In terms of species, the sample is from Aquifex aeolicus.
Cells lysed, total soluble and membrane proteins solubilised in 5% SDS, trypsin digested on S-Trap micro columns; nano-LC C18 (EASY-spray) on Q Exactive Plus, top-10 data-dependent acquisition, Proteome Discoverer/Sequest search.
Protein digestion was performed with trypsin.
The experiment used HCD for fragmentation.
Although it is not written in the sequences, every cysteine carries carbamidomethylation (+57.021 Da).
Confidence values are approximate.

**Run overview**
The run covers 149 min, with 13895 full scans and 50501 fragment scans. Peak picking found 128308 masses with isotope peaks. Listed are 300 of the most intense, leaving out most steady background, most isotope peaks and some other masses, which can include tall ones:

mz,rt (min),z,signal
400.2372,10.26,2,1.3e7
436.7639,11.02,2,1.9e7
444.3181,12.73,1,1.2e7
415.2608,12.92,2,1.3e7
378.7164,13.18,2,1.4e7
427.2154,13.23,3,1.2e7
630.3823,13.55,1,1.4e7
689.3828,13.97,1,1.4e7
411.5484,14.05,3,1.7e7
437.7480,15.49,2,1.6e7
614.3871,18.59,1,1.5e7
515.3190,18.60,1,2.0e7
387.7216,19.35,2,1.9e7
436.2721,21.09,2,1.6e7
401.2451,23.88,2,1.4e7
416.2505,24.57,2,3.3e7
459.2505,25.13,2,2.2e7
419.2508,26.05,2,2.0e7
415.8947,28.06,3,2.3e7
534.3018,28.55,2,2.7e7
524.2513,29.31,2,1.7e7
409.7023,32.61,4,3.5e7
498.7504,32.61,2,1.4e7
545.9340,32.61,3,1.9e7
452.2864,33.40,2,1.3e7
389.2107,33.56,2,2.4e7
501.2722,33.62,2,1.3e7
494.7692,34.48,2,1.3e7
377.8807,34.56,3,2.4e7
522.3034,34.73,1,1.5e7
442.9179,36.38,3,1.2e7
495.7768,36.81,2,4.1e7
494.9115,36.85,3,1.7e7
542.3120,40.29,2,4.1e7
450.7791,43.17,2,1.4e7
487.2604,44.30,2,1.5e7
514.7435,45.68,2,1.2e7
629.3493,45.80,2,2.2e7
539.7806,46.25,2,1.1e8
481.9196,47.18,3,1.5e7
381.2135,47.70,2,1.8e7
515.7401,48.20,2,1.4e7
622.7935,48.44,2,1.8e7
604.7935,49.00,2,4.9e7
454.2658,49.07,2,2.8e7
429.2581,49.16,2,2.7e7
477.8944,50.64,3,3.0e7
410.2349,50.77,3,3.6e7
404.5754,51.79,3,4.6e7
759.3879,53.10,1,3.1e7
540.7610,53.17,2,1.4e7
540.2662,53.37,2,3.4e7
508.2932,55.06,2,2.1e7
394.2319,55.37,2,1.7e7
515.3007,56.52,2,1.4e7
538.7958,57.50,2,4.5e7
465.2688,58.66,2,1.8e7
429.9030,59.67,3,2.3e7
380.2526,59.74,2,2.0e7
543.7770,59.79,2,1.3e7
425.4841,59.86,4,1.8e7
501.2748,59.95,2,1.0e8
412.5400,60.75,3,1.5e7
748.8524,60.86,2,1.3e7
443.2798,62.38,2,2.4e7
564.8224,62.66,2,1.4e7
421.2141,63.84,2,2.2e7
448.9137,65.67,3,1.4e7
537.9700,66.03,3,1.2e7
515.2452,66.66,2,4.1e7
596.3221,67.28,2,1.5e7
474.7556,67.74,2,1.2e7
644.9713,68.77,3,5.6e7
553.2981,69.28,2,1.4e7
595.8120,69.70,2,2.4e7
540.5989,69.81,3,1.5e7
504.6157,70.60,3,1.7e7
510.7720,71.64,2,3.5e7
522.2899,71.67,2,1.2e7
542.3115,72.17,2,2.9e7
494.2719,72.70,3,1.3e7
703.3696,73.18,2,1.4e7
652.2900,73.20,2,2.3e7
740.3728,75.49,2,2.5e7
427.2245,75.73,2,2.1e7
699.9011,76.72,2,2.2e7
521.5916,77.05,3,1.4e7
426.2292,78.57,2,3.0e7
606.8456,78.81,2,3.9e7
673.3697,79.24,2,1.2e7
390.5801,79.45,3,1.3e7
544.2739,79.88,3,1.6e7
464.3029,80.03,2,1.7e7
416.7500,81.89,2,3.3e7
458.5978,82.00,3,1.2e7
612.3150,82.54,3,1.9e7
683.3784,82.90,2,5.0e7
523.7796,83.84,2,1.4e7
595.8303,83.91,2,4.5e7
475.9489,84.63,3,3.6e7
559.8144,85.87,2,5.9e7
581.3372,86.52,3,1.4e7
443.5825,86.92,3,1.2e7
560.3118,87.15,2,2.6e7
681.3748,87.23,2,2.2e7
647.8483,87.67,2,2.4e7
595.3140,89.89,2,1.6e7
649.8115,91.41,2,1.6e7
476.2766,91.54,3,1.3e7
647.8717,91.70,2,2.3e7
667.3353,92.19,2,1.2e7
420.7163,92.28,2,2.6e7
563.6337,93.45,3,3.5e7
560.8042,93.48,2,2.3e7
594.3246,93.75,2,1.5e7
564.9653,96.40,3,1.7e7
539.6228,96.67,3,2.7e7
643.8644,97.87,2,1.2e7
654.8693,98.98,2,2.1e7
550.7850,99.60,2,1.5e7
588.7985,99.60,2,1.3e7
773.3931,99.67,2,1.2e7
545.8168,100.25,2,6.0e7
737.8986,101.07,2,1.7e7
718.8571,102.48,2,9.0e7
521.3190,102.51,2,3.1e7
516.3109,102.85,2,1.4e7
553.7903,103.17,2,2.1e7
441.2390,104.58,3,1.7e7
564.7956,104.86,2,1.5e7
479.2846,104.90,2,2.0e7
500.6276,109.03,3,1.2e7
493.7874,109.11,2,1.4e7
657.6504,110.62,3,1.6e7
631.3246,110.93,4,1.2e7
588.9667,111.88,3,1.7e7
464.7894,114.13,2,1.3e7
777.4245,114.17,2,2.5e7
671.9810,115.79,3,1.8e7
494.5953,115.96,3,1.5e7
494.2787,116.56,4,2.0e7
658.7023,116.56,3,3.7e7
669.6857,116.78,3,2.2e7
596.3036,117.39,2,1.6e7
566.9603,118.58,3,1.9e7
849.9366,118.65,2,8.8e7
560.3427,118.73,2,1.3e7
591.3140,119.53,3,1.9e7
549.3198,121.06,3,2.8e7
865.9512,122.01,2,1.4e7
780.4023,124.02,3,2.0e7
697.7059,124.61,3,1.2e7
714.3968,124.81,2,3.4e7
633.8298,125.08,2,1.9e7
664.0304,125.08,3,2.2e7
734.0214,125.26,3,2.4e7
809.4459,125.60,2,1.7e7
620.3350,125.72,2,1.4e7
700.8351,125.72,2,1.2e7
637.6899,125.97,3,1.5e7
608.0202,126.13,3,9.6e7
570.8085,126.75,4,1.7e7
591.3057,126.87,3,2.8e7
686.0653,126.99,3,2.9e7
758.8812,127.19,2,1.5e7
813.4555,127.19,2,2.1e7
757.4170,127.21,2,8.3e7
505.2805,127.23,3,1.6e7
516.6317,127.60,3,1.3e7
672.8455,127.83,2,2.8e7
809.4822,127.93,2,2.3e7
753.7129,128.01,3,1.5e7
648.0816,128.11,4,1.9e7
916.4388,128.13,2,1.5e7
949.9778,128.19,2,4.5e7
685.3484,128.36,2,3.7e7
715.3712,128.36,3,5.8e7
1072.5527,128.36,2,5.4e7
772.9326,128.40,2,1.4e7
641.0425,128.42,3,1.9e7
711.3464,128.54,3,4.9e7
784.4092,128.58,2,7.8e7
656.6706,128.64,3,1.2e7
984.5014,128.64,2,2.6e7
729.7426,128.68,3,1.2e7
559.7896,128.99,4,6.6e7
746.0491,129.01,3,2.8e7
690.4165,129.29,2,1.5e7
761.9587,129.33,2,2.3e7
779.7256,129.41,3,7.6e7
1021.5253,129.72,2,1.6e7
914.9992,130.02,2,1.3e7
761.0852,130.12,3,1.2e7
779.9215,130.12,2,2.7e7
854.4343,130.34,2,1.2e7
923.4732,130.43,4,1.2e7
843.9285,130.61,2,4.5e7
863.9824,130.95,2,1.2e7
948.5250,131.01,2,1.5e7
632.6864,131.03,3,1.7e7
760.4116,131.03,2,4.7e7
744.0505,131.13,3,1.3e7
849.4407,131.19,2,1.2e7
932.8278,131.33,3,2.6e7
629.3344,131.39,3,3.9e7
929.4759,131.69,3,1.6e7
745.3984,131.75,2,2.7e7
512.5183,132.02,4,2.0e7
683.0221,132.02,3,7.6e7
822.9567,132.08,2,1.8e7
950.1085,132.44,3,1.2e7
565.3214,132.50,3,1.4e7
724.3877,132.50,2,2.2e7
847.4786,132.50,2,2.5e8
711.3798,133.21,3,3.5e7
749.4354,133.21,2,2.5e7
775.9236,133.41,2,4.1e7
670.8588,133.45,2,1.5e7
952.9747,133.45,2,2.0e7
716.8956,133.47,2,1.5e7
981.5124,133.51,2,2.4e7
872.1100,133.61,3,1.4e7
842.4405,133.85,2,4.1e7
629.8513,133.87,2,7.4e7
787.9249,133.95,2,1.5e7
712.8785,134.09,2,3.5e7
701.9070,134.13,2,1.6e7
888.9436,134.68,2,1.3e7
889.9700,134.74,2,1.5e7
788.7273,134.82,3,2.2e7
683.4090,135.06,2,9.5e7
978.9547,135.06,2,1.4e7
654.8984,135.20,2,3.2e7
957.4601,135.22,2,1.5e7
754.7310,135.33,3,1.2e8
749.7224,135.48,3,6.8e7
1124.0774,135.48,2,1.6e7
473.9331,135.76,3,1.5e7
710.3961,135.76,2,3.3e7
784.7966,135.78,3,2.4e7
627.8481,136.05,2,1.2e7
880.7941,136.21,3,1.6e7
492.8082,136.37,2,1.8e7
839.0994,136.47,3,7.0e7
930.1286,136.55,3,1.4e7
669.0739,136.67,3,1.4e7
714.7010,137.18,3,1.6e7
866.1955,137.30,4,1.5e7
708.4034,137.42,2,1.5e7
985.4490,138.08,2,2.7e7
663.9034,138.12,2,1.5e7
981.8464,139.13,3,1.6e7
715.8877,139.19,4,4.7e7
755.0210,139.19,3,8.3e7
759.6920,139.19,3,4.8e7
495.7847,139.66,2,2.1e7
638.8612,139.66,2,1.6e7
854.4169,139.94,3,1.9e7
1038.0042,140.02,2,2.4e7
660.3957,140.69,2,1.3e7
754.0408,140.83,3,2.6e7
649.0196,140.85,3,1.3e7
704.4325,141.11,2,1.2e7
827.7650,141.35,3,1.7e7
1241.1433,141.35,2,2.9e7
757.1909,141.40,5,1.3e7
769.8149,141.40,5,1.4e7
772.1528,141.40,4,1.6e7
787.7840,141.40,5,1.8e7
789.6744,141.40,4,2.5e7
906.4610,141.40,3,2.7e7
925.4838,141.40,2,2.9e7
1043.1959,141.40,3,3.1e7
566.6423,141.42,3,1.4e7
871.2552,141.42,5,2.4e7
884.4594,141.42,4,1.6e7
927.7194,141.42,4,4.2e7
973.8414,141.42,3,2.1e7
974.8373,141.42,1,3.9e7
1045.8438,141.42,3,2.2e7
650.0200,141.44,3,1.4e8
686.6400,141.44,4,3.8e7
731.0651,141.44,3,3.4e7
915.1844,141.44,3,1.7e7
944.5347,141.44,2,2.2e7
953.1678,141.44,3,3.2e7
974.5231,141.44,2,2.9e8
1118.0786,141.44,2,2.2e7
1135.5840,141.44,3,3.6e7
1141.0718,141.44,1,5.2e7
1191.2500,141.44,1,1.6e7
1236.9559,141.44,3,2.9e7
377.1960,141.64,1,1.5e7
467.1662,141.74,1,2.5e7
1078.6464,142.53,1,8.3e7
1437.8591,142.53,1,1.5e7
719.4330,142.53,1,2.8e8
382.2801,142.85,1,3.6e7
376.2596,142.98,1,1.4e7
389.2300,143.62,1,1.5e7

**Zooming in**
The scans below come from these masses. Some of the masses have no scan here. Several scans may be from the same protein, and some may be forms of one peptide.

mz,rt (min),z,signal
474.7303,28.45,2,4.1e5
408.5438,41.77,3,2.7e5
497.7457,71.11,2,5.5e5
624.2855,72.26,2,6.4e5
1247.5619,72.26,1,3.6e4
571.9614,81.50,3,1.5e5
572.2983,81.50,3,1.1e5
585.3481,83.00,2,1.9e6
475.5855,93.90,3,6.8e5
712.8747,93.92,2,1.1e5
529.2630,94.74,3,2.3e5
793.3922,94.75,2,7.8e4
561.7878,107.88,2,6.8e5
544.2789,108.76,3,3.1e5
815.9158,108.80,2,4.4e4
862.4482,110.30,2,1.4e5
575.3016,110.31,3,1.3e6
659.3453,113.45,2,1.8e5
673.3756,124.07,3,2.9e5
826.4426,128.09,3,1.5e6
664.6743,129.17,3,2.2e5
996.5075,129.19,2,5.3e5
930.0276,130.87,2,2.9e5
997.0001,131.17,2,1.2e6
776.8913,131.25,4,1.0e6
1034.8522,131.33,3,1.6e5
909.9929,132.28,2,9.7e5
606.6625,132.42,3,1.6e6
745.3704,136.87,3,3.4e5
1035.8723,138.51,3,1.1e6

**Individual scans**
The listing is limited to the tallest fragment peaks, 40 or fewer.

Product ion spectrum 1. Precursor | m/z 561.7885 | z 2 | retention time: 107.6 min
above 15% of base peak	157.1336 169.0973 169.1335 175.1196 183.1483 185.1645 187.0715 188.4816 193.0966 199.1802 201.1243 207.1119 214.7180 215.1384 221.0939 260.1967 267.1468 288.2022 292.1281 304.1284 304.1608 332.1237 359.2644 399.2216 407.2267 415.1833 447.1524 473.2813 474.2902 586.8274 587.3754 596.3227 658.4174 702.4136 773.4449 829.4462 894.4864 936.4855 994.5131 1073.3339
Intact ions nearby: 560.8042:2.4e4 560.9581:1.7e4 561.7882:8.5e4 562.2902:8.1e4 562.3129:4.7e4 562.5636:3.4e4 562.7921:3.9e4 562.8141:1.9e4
Putative peptide: EGYDALDVLK
Match confidence: 0.99
Source protein: Anthranilate synthase component 1 (trpE, O66849)
Peak assignments:
773.4449,y7
447.1524,b4-H2O
587.3754,y5
658.4174,y6
260.1967,y2
415.1833,internal DALD
474.2902,y4
187.0715,b2
332.1237,b3-H2O
359.2644,y3
399.2216,internal ALDV

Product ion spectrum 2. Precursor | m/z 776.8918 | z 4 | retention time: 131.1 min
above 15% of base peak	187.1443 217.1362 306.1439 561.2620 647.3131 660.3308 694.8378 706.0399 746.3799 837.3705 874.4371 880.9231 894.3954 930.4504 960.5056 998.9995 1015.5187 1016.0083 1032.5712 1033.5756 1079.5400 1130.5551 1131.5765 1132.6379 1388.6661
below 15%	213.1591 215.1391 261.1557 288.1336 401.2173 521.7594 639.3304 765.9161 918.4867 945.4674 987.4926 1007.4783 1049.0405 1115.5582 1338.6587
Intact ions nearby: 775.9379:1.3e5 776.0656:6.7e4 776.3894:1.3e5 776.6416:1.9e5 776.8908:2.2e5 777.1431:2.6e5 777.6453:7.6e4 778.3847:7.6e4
Putative peptide: DRDIFVQAGAGIVADSVPEKEWEETVNK with an M+2 precursor
Match confidence: 0.90
Source protein: Anthranilate synthase component 1 (trpE, O66849)
Peak assignments:
647.3131,b5
1388.6661,y11
930.4504,y16++
746.3799,b6
694.8378,y11++
874.4371,b7
1130.5551,b11
880.9231,y15++
1015.5187,y18++
1079.5400,y20++
945.4674,b8
261.1557,y2

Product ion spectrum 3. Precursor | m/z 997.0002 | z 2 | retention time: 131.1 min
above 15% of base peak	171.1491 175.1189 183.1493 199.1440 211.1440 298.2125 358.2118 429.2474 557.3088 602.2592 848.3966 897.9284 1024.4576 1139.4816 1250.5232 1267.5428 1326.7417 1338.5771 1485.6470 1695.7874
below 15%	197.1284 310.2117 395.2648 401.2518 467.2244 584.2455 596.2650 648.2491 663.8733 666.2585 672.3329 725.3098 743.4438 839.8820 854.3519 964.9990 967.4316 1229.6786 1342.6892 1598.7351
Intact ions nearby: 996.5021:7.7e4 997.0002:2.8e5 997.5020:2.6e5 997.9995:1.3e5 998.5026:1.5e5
Putative peptide: VVVPIFAQN[Deamidated]GIEEEYER
Match confidence: 0.99
Source protein: Anthranilate synthase component 1 (trpE, O66849)
Peak assignments:
199.1440,b2
1695.7874,y14
848.3966,y14++
1139.4816,y9
1485.6470,y12
1024.4576,y8
1338.5771,y11
1267.5428,y10
183.1493,internal PI-CO
211.1440,internal PI
358.2118,internal PIF
171.1491,a2
897.9284,y15++
429.2474,internal PIFA
175.1189,y1
298.2125,b3
1250.5232,y10-NH3
557.3088,internal PIFAQ
854.3519,y6
967.4316,y7
395.2648,b4
725.3098,y5
672.3329,internal PIFAQN[Deamidated]
467.2244,y3
1598.7351,y13
310.2117,internal VPI
197.1284,internal VP
839.8820,y14-NH3++
596.2650,y4

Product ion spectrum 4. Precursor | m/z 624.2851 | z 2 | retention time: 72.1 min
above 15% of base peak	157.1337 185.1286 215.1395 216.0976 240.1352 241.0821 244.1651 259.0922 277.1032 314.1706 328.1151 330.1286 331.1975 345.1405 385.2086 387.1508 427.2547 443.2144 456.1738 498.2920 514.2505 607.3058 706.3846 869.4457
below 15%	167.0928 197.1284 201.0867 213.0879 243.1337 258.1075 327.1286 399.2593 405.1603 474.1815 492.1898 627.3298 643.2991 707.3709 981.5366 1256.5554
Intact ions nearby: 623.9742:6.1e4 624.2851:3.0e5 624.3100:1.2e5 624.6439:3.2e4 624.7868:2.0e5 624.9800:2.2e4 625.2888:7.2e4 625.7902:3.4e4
Putative peptide: AIEIAEESQEE
Match confidence: 0.99
Source protein: Anthranilate synthase component 1 (trpE, O66849)
Peak assignments:
314.1706,b3
259.0922,y2-H2O
157.1337,a2
185.1286,b2
427.2547,b4
387.1508,y3-H2O
216.0976,internal SQ
277.1032,y2
443.2144,internal EIAE
345.1405,internal ESQ
330.1286,internal AEE
498.2920,b5
215.1395,internal IE-CO
201.0867,internal AE
405.1603,y3
258.1075,internal QE
327.1286,internal ESQ-H2O
474.1815,y4-H2O
492.1898,y4
399.2593,a4
243.1337,internal IE
627.3298,b6

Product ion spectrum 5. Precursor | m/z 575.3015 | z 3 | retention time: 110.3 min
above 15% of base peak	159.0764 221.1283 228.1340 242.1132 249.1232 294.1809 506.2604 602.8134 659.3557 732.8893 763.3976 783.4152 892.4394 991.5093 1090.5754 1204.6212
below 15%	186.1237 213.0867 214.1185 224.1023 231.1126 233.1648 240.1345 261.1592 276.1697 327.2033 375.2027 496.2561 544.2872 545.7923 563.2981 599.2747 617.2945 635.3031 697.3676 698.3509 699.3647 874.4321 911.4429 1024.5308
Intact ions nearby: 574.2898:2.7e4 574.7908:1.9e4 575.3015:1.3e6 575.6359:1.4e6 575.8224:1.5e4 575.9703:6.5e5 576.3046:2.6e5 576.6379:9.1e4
Putative peptide: GTTFLNVVEKEPDFK
Match confidence: 0.99
Source protein: Anthranilate synthase component 1 (trpE, O66849)
Peak assignments:
294.1809,y2
659.3557,y11++
221.1283,internal TF-CO
506.2604,y4
991.5093,y8
892.4394,y7
732.8893,y12++
242.1132,b3-H2O
249.1232,internal TF
763.3976,y6
159.0764,b2
228.1340,internal LN
602.8134,y10++
1204.6212,y10
783.4152,y13++
1090.5754,y9
635.3031,y5
233.1648,internal FL-CO
617.2945,b6-NH3
375.2027,internal FLN
214.1185,internal NV
186.1237,internal NV-CO
327.2033,internal LNV
496.2561,y8++
213.0867,internal PD
874.4321,y7-H2O
261.1592,internal FL
276.1697,y2-H2O
545.7923,y9++
231.1126,internal TF-H2O

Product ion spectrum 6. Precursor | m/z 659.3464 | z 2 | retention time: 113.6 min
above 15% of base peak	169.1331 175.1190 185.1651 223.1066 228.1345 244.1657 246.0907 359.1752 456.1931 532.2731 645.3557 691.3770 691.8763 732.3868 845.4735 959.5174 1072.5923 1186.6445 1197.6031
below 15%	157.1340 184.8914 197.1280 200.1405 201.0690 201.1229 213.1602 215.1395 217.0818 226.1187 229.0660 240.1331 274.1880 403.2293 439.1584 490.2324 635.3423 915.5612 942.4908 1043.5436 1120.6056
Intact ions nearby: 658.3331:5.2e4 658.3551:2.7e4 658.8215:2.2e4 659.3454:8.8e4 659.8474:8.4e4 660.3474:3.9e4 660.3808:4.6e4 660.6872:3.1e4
Putative peptide: MNLNLSLEEVR
Match confidence: 0.99
Source protein: Anthranilate synthase component 1 (trpE, O66849)
Peak assignments:
732.3868,y6
246.0907,b2
959.5174,y8
1072.5923,y9
845.4735,y7
645.3557,y5
175.1190,y1
1186.6445,y10
228.1345,internal NL
532.2731,y4
359.1752,b3
456.1931,b4-NH3
403.2293,y3
274.1880,y2
942.4908,y8-NH3
201.1229,internal LS
200.1405,internal NL-CO
229.0660,b2-NH3

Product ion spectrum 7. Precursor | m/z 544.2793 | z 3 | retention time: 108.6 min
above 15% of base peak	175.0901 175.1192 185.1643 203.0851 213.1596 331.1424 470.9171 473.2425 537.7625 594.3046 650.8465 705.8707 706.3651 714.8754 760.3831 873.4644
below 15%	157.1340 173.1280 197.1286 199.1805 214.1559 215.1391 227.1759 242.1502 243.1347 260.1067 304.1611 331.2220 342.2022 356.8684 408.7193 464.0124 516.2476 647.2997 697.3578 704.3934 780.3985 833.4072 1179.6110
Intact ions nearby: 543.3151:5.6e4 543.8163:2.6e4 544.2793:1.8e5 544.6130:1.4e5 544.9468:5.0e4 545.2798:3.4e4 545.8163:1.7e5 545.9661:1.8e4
Putative peptide: AMQIIEELENERR
Match confidence: 0.99
Source protein: Anthranilate synthase component 1 (trpE, O66849)
Peak assignments:
714.8754,y11++
650.8465,y10++
594.3046,y9++
706.3651,y11-NH3++
175.0901,a2
537.7625,y8++
175.1192,y1
203.0851,b2
331.1424,b3
705.8707,y11-H2O++
473.2425,y7++
214.1559,internal QI-CO
199.1805,internal II-CO
331.2220,y2
780.3985,y12++
260.1067,internal MQ
227.1759,internal II
408.7193,y6++
243.1347,internal IE
215.1391,internal IE-CO
242.1502,internal QI

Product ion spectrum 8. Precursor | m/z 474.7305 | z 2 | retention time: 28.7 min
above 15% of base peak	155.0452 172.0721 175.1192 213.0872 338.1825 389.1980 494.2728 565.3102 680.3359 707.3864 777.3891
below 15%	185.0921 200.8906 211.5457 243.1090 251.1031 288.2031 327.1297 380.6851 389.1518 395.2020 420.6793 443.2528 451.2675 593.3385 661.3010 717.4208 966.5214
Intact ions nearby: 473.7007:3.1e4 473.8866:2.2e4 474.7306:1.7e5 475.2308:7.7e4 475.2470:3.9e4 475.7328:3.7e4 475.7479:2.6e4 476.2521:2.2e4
Putative peptide: GNPDNIYR
Match confidence: 0.99
Source protein: Anthranilate synthase component 1 (trpE, O66849)
Peak assignments:
777.3891,y6
389.1980,y6++
680.3359,y5
565.3102,y4
172.0721,b2
175.1192,y1
155.0452,b2-NH3
338.1825,y2
213.0872,internal PD
451.2675,y3
380.6851,y6-NH3++
327.1297,internal NPD
185.0921,internal PD-CO

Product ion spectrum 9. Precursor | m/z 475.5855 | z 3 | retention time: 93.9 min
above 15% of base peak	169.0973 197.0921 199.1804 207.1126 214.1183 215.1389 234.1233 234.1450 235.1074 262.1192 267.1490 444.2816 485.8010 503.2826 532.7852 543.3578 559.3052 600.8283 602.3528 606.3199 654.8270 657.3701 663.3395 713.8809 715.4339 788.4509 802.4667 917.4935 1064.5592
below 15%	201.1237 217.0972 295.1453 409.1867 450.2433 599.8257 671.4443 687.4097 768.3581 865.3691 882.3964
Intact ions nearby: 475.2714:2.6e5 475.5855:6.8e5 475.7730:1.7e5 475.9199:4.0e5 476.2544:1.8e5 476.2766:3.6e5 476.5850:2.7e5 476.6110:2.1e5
Putative peptide: VNFFETKDPLSK
Match confidence: 0.99
Source protein: Anthranilate synthase component 1 (trpE, O66849)
Peak assignments:
444.2816,y4
234.1450,y2
917.4935,y8
234.1233,internal NF-CO
788.4509,y7
654.8270,y11-NH3++
532.7852,y9++
267.1490,internal FF-CO
214.1183,b2
663.3395,y11++
606.3199,y10++
1064.5592,y9
262.1192,internal NF
197.0921,b2-NH3
559.3052,y5
687.4097,y6
295.1453,internal FF
409.1867,internal NFF
450.2433,y8-H2O++
201.1237,internal LS

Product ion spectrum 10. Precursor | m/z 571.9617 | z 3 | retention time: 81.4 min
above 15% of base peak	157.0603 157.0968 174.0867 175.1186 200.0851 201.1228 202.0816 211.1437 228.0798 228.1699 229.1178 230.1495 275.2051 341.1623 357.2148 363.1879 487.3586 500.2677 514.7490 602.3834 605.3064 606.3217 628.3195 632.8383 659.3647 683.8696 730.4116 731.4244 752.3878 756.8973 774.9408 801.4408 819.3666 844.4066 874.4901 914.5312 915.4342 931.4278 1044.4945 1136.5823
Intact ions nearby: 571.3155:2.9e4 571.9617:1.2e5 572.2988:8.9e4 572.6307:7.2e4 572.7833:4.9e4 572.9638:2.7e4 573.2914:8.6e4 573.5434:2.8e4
Putative peptide: SNFTKEEFEDIVKK
Match confidence: 0.99
Source protein: Anthranilate synthase component 1 (trpE, O66849)
Peak assignments:
202.0816,b2
756.8973,y12++
731.4244,y6
602.3834,y5
487.3586,y4
1136.5823,y9
275.2051,y2
632.8383,y10++
174.0867,a2
357.2148,y6-H2O++

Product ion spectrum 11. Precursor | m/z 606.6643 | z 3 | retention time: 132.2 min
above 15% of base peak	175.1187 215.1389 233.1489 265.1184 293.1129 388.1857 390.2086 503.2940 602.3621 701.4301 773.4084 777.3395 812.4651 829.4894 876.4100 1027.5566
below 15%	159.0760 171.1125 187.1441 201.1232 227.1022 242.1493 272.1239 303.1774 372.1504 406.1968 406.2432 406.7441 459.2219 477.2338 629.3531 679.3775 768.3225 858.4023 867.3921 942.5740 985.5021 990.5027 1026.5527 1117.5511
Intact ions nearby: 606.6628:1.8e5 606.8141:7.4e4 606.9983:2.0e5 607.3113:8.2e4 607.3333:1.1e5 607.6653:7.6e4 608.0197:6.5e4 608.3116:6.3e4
Putative peptide: EYIAQGDVIQVVLSQR
Match confidence: 0.99
Source protein: Anthranilate synthase component 1 (trpE, O66849)
Peak assignments:
602.3621,y5
701.4301,y6
503.2940,y4
829.4894,y7
390.2086,y3
265.1184,a2
293.1129,b2
876.4100,b8
175.1187,y1
388.1857,b3-H2O
812.4651,y7-NH3
777.3395,b7
942.5740,y8
406.7441,y7-H2O++ isotope
406.2432,y7-H2O++
459.2219,b4-H2O
242.1493,internal IQ
372.1504,internal AQGD
858.4023,b8-H2O
477.2338,b4
1117.5511,b10
272.1239,internal GDV
406.1968,b3
303.1774,y2
201.1232,internal LS

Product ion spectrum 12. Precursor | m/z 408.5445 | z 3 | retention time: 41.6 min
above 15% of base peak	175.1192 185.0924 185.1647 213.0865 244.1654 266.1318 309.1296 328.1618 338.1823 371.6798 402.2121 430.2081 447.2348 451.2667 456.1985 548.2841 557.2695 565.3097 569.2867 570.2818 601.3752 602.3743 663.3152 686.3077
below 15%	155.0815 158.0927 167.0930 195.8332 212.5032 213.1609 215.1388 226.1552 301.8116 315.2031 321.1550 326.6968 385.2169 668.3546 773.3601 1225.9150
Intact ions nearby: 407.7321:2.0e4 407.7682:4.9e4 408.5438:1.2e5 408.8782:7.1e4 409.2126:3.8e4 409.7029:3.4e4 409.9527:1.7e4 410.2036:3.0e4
Compared with scan 8, the neutral mass is about 275.17 Da heavier. The peaks in common include that scan's y1, y2, y3 and y4. Moved by the same mass: scan 8's b2 to 447.2348 (b4 here).
Putative peptide: FKGNPDNIYR
Match confidence: 0.99
Source protein: Anthranilate synthase component 1 (trpE, O66849)
Peak assignments:
338.1823,y2
565.3097,y4
175.1192,y1
447.2348,b4
451.2667,y3
213.0865,internal PD
185.0924,internal PD-CO
430.2081,b4-NH3
548.2841,y4-NH3
663.3152,y5-NH3
158.0927,y1-NH3
773.3601,b7
321.1550,y2-NH3

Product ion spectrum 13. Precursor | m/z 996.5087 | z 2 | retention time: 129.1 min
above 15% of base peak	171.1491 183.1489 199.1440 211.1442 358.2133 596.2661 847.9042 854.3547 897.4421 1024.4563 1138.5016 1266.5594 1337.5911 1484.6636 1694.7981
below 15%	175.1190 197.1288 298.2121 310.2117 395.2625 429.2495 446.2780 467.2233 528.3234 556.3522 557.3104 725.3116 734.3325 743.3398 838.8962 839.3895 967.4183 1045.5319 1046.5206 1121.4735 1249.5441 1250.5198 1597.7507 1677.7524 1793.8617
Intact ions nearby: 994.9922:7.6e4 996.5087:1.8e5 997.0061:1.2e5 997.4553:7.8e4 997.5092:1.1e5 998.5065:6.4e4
Relative to scan 3, this peptide measures about 0.98 Da lighter. The peaks in common include scan 3's b3, b4, y1, y3, y4, y5, y6 and y8. Moved by the same mass: that scan's y9 to 1138.5016, y10 to 1266.5594, y11 to 1337.5911, y12 to 1484.6636, y13 to 1597.7507.
Putative peptide: VVVPIFAQNGIEEEYER
Match confidence: 0.99
Source protein: Anthranilate synthase component 1 (trpE, O66849)
Peak assignments:
1694.7981,y14
199.1440,b2
1484.6636,y12
847.9042,y14++
1337.5911,y11
183.1489,internal PI-CO
1138.5016,y9
211.1442,internal PI
1266.5594,y10
1024.4563,y8
171.1491,a2
854.3547,y6
358.2133,internal PIF
897.4421,y15++
596.2661,y4
725.3116,y5
1597.7507,y13
1249.5441,y10-NH3
429.2495,internal PIFA
839.3895,y14-NH3++
175.1190,y1
298.2121,b3
467.2233,y3
197.1288,internal VP
557.3104,internal PIFAQ
395.2625,b4
310.2117,internal VPI
1793.8617,y15
838.8962,y14-H2O++
1121.4735,y9-NH3

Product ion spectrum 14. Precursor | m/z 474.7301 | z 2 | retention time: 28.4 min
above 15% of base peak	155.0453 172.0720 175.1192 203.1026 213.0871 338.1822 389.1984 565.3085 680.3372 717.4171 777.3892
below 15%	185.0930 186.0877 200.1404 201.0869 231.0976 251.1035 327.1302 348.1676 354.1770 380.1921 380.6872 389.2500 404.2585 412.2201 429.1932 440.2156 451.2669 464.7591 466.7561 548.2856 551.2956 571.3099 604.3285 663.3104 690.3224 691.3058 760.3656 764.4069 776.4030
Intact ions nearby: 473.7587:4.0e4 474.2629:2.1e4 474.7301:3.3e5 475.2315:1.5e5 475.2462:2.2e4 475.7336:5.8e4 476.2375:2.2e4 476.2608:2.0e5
Same precursor as scan 8 and at about the same time. Recurring here: that scan's b2, y1, y2, y3, y4, y5, y6 and y6++.
Putative peptide: GNPDNIYR
Match confidence: 0.99
Source protein: Anthranilate synthase component 1 (trpE, O66849)
Peak assignments:
389.1984,y6++
777.3892,y6
680.3372,y5
565.3085,y4
155.0453,b2-NH3
172.0720,b2
175.1192,y1
213.0871,internal PD
338.1822,y2
185.0930,internal PD-CO
451.2669,y3
327.1302,internal NPD
663.3104,y5-NH3
380.6872,y6-NH3++
380.1921,y6-H2O++
548.2856,y4-NH3
440.2156,internal PDNI
760.3656,y6-NH3

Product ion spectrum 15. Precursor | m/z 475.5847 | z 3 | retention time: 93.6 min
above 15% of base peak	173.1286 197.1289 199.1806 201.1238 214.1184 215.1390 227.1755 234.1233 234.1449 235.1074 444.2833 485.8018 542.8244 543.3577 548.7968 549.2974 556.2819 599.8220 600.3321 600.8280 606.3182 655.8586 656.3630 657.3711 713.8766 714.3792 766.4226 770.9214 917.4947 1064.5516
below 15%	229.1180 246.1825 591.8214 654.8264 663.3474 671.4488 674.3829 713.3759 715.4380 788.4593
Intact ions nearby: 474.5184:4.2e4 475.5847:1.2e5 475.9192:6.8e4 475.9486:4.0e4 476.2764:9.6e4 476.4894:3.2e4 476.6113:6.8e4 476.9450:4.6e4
Same precursor as scan 9 and at about the same time. Recurring here: that scan's b2, y2, y4, y7, y8, y9, y10++ and y11++.
Putative peptide: VNFFETKDPLSK
Match confidence: 0.99
Source protein: Anthranilate synthase component 1 (trpE, O66849)
Peak assignments:
444.2833,y4
234.1449,y2
917.4947,y8
606.3182,y10++
1064.5516,y9
214.1184,b2
788.4593,y7
663.3474,y11++
654.8264,y11-NH3++

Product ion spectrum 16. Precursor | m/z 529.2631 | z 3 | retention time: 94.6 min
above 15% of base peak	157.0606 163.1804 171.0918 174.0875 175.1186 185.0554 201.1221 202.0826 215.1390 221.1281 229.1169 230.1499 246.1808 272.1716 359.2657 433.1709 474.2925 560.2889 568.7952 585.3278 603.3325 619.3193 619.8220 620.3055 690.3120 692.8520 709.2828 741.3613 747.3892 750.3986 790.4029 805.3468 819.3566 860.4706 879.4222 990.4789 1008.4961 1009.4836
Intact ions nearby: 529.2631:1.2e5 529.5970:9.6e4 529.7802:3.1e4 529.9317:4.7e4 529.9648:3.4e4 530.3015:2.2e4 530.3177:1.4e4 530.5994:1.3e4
Against scan 10, the neutral mass is about 128.10 Da lighter. Shared peaks include scan 10's b2. Shifted by that mass, divided by the ion's charge: that scan's y4 to 359.2657 (y3 here), y5 to 474.2925 (y4 here), y6 to 603.3325 (y5 here), y9 to 1008.4961 (y8 here), y10++ to 568.7952 (y9++ here).
Putative peptide: SNFTKEEFEDIVK
Match confidence: 0.99
Source protein: Anthranilate synthase component 1 (trpE, O66849)
Peak assignments:
202.0826,b2
1008.4961,y8
568.7952,y9++
603.3325,y5
474.2925,y4
246.1808,y2
750.3986,y6
692.8520,y11++
185.0554,b2-NH3
619.8220,y10++ isotope
201.1221,internal DI-CO
819.3566,b7-NH3
619.3193,y10++
585.3278,y5-H2O
230.1499,internal TK
990.4789,y8-H2O
690.3120,b6-NH3
741.3613,y12-NH3++
174.0875,a2
229.1169,internal DI
359.2657,y3
560.2889,b5-H2O
433.1709,b4-NH3

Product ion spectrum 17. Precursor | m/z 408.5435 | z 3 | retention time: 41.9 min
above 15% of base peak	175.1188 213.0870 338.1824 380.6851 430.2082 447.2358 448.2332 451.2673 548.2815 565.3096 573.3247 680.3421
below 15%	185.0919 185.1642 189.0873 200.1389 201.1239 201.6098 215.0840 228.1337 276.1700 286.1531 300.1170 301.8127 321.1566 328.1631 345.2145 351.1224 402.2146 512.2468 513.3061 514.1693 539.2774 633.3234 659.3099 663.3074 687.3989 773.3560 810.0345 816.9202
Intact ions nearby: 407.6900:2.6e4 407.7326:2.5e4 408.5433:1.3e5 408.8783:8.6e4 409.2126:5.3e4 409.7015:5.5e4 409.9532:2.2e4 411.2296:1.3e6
The same precursor as scan 12 and at about the same time. Shared peaks include scan 12's b4, b7, y1, y2, y3 and y4.
Putative peptide: FKGNPDNIYR
Match confidence: 0.99
Source protein: Anthranilate synthase component 1 (trpE, O66849)
Peak assignments:
338.1824,y2
565.3096,y4
447.2358,b4
175.1188,y1
451.2673,y3
548.2815,y4-NH3
213.0870,internal PD
380.6851,y6-NH3++
680.3421,y5
430.2082,b4-NH3
663.3074,y5-NH3
321.1566,y2-NH3
276.1700,b2
185.0919,internal PD-CO
773.3560,b7
659.3099,b6
200.1389,internal NI-CO
228.1337,internal NI

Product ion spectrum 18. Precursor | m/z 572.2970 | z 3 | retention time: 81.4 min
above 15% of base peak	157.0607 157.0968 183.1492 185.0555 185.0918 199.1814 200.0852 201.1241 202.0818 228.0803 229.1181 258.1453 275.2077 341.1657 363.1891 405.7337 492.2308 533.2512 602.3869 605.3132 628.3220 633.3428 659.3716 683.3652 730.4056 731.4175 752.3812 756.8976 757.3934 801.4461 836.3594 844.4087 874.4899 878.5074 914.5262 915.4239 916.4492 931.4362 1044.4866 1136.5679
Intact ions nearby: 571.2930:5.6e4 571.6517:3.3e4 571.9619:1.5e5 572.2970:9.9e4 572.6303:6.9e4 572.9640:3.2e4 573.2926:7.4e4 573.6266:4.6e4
Putative peptide: SNFTKEEFEDIVKK with an M+1 precursor
Match confidence: 0.99
Source protein: Anthranilate synthase component 1 (trpE, O66849)
Peak assignments:
202.0818,b2
757.3934,y12++ isotope
756.8976,y12++
602.3869,y5
731.4175,y6
275.2077,y2
683.3652,y11++
878.5074,y7
185.0555,b2-NH3
1136.5679,y9
492.2308,b8++

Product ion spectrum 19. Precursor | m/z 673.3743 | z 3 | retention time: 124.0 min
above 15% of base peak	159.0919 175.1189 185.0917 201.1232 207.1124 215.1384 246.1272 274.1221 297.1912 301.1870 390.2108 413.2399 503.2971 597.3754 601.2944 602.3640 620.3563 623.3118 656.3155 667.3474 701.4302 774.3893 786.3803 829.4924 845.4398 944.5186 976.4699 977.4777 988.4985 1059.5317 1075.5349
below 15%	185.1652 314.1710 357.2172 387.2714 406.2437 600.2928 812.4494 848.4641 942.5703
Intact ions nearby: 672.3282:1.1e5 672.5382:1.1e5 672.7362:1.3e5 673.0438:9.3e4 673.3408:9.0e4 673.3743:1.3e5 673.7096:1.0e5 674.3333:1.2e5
Putative peptide: AKEYIAQGDVIQVVLSQR with an M+1 precursor
Match confidence: 0.90
Source protein: Anthranilate synthase component 1 (trpE, O66849)
Peak assignments:
602.3640,y5
829.4924,y7
701.4302,y6
503.2971,y4
301.1870,a3
390.2108,y3
1075.5349,b10
175.1189,y1
977.4777,b9 isotope
976.4699,b9
942.5703,y8
812.4494,y7-NH3
406.2437,y7-H2O++

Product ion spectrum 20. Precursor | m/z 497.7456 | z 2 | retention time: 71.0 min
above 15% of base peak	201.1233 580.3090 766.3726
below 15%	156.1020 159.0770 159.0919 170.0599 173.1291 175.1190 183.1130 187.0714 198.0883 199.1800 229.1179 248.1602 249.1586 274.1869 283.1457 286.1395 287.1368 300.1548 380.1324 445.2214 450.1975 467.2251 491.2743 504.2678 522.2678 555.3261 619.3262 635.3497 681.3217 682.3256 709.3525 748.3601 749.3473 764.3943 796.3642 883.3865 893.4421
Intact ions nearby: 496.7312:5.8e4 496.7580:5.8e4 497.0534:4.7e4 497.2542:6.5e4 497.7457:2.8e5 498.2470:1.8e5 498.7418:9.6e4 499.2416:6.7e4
Putative peptide: DIGEIYER
Match confidence: 0.99
Source protein: Anthranilate synthase component 1 (trpE, O66849)
Peak assignments:
201.1233,a2
766.3726,y6
580.3090,y4
229.1179,b2
175.1190,y1
467.2251,y3
709.3525,y5
286.1395,b3
187.0714,internal GE
450.1975,y3-NH3
748.3601,y6-H2O
300.1548,internal IGE
159.0770,internal GE-CO
287.1368,y2-NH3
749.3473,y6-NH3

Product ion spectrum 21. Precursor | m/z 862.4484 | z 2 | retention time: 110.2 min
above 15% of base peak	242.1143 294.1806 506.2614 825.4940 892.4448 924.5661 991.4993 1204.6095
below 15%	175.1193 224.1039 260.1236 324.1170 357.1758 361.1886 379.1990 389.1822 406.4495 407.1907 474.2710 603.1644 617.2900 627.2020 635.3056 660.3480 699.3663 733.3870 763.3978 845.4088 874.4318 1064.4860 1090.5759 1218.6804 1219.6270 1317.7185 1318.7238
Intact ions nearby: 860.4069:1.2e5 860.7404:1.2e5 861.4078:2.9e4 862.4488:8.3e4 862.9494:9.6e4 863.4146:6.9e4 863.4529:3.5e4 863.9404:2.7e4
Same neutral mass as scan 5, in a different charge state and at about the same time. Recurring here: scan 5's y2, y4, y5, y6, y7, y8, y9 and y10.
Putative peptide: GTTFLNVVEKEPDFK
Match confidence: 0.99
Source protein: Anthranilate synthase component 1 (trpE, O66849)
Peak assignments:
506.2614,y4
991.4993,y8
294.1806,y2
1204.6095,y10
892.4448,y7
242.1143,b3-H2O
763.3978,y6
1090.5759,y9
617.2900,b6-NH3
260.1236,b3
635.3056,y5
407.1907,b4
1317.7185,y11
1318.7238,y11 isotope
379.1990,a4
733.3870,b7
389.1822,b4-H2O
474.2710,internal FLNV
874.4318,y7-H2O

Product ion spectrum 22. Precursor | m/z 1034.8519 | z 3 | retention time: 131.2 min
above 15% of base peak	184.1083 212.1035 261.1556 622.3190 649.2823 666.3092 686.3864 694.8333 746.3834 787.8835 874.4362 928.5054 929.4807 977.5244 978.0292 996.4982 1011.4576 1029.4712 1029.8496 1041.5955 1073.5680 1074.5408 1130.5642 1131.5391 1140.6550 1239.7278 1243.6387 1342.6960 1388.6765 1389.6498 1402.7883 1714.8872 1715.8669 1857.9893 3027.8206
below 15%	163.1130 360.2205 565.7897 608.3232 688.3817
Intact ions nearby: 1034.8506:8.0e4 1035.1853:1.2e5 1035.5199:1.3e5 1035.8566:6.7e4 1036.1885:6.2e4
Putative peptide: DRDIFVQAGAGIVADSVPEKEWEETVNK
Match confidence: 0.90
Source protein: Anthranilate synthase component 1 (trpE, O66849)
Peak assignments:
1388.6765,y11
694.8333,y11++
1714.8872,b17
261.1556,y2
1130.5642,b11
622.3190,b12++
1243.6387,b12
746.3834,b6
874.4362,b7
1342.6960,b13
996.4982,y27+++
787.8835,y13++
565.7897,b11++
360.2205,y3
Likely co-fragmented peptide: NPPEDIYVVIEIPQGSAVK/2 at m/z 1034.55, with b2 212.1035, b6 666.3092, y9 928.5054, y10 1041.5955, y11 1140.6550, y12 1239.7278, y13 1402.7883

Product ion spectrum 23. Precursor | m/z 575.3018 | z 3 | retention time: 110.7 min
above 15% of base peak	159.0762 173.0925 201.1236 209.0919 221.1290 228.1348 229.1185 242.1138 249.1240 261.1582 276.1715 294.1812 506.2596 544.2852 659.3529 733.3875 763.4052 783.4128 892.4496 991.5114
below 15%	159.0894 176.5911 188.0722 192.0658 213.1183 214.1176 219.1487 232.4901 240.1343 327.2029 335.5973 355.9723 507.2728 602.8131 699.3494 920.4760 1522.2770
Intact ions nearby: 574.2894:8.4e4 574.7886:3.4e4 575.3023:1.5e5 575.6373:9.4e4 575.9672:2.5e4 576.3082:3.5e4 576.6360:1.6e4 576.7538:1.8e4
The same precursor as scan 5 and at about the same time. Recurring here: scan 5's b2, y2, y4, y6, y8, y10++, y11++ and y13++.
Putative peptide: GTTFLNVVEKEPDFK
Match confidence: 0.99
Source protein: Anthranilate synthase component 1 (trpE, O66849)
Peak assignments:
294.1812,y2
659.3529,y11++
228.1348,internal LN
991.5114,y8
159.0762,b2
201.1236,internal VE-CO
221.1290,internal TF-CO
229.1185,internal VE
506.2596,y4
733.3875,b7
249.1240,internal TF
242.1138,b3-H2O
261.1582,internal FL
763.4052,y6
783.4128,y13++
276.1715,y2-H2O
214.1176,internal NV
602.8131,y10++
327.2029,internal LNV

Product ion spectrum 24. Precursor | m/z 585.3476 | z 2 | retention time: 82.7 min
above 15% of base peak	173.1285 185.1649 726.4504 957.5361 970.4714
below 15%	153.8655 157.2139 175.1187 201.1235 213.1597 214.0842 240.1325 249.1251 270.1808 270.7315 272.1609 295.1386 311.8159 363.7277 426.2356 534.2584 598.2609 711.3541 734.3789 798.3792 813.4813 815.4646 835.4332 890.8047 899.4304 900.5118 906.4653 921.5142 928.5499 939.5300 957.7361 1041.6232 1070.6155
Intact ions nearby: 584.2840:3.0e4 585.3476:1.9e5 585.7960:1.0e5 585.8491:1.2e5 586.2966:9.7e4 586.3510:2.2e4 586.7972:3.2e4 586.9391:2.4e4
Putative peptide: VIGSSPEILVR
Match confidence: 0.99
Source protein: Anthranilate synthase component 1 (trpE, O66849)
Peak assignments:
957.5361,y9
185.1649,a2
726.4504,y6
213.1597,b2
813.4813,y7
363.7277,y6++
900.5118,y8
1070.6155,y10
175.1187,y1
939.5300,y9-H2O
426.2356,b5-H2O
270.1808,b3
Likely co-fragmented peptide: TVATSIEM[Oxidation]FR/2 at m/z 585.80, with b2 201.1235, b3 272.1609, y4 598.2609, y6 798.3792, y7 899.4304, y8 970.4714

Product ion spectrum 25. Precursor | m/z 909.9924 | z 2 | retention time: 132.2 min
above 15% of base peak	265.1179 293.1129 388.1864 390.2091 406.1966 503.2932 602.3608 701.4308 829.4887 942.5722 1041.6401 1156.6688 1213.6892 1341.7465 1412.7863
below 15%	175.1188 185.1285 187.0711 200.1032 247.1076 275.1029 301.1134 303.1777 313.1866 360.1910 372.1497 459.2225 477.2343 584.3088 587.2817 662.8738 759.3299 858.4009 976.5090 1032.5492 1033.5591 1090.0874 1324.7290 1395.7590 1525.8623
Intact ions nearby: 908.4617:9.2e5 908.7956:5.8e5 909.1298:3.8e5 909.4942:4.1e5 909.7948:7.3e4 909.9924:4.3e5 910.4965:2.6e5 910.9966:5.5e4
Putative peptide: EYIAQGDVIQVVLSQR with an M+1 precursor
Match confidence: 0.99
Source protein: Anthranilate synthase component 1 (trpE, O66849)
Peak assignments:
1213.6892,y11
293.1129,b2
1412.7863,y13
1341.7465,y12
942.5722,y8
829.4887,y7
265.1179,a2
602.3608,y5
503.2932,y4
390.2091,y3
406.1966,b3
1041.6401,y9
388.1864,b3-H2O
701.4308,y6
1156.6688,y10
275.1029,b2-H2O
1324.7290,y12-NH3
477.2343,b4
459.2225,b4-H2O
200.1032,internal AQ
175.1188,y1
372.1497,internal AQGD
1525.8623,y14
303.1777,y2
185.1285,internal IA
759.3299,b7-H2O
313.1866,internal IAQ
301.1134,internal QGD
858.4009,b8-H2O
587.2817,b5-H2O
1395.7590,y13-NH3

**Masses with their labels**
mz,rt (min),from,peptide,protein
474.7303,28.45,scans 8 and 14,GNPDNIYR,trpE
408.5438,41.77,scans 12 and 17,FKGNPDNIYR,trpE
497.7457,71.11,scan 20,DIGEIYER,trpE
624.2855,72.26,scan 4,AIEIAEESQEE,trpE
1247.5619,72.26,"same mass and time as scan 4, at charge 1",AIEIAEESQEE,trpE
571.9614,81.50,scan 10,SNFTKEEFEDIVKK,trpE
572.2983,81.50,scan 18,SNFTKEEFEDIVKK with an M+1 precursor,trpE
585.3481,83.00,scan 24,VIGSSPEILVR,trpE
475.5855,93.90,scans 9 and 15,VNFFETKDPLSK,trpE
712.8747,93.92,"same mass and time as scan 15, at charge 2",VNFFETKDPLSK,trpE
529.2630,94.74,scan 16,SNFTKEEFEDIVK,trpE
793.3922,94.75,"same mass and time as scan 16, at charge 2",SNFTKEEFEDIVK,trpE
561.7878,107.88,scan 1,EGYDALDVLK,trpE
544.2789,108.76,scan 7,AMQIIEELENERR,trpE
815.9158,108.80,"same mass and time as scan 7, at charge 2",AMQIIEELENERR,trpE
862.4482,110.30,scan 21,GTTFLNVVEKEPDFK,trpE
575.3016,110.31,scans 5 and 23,GTTFLNVVEKEPDFK,trpE
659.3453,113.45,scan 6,MNLNLSLEEVR,trpE
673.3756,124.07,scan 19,AKEYIAQGDVIQVVLSQR with an M+1 precursor,trpE
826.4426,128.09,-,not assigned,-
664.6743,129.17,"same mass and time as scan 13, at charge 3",VVVPIFAQNGIEEEYER,trpE
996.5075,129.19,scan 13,VVVPIFAQNGIEEEYER,trpE
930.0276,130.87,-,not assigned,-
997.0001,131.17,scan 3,VVVPIFAQN[Deamidated]GIEEEYER,trpE
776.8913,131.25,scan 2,DRDIFVQAGAGIVADSVPEKEWEETVNK with an M+2 precursor,trpE
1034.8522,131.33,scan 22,DRDIFVQAGAGIVADSVPEKEWEETVNK,trpE
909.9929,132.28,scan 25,EYIAQGDVIQVVLSQR with an M+1 precursor,trpE
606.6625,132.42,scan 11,EYIAQGDVIQVVLSQR,trpE
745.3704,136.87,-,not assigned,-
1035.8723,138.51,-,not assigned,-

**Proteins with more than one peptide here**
- Scans 1, 2, 3, 4, 5, 6, 7, 8, 9, 10, 11, 12, 13, 14, 15, 16, 17, 18, 19, 20, 21, 22, 23, 24 and 25: 16 peptides of Anthranilate synthase component 1 (trpE, O66849). These scans cover residues 1-11, 78-85, 88-99, 170-186, 202-216, 220-251, 256-265, 286-296, 384-393, 409-421, 450-477 and 484-494 of its 494 residues.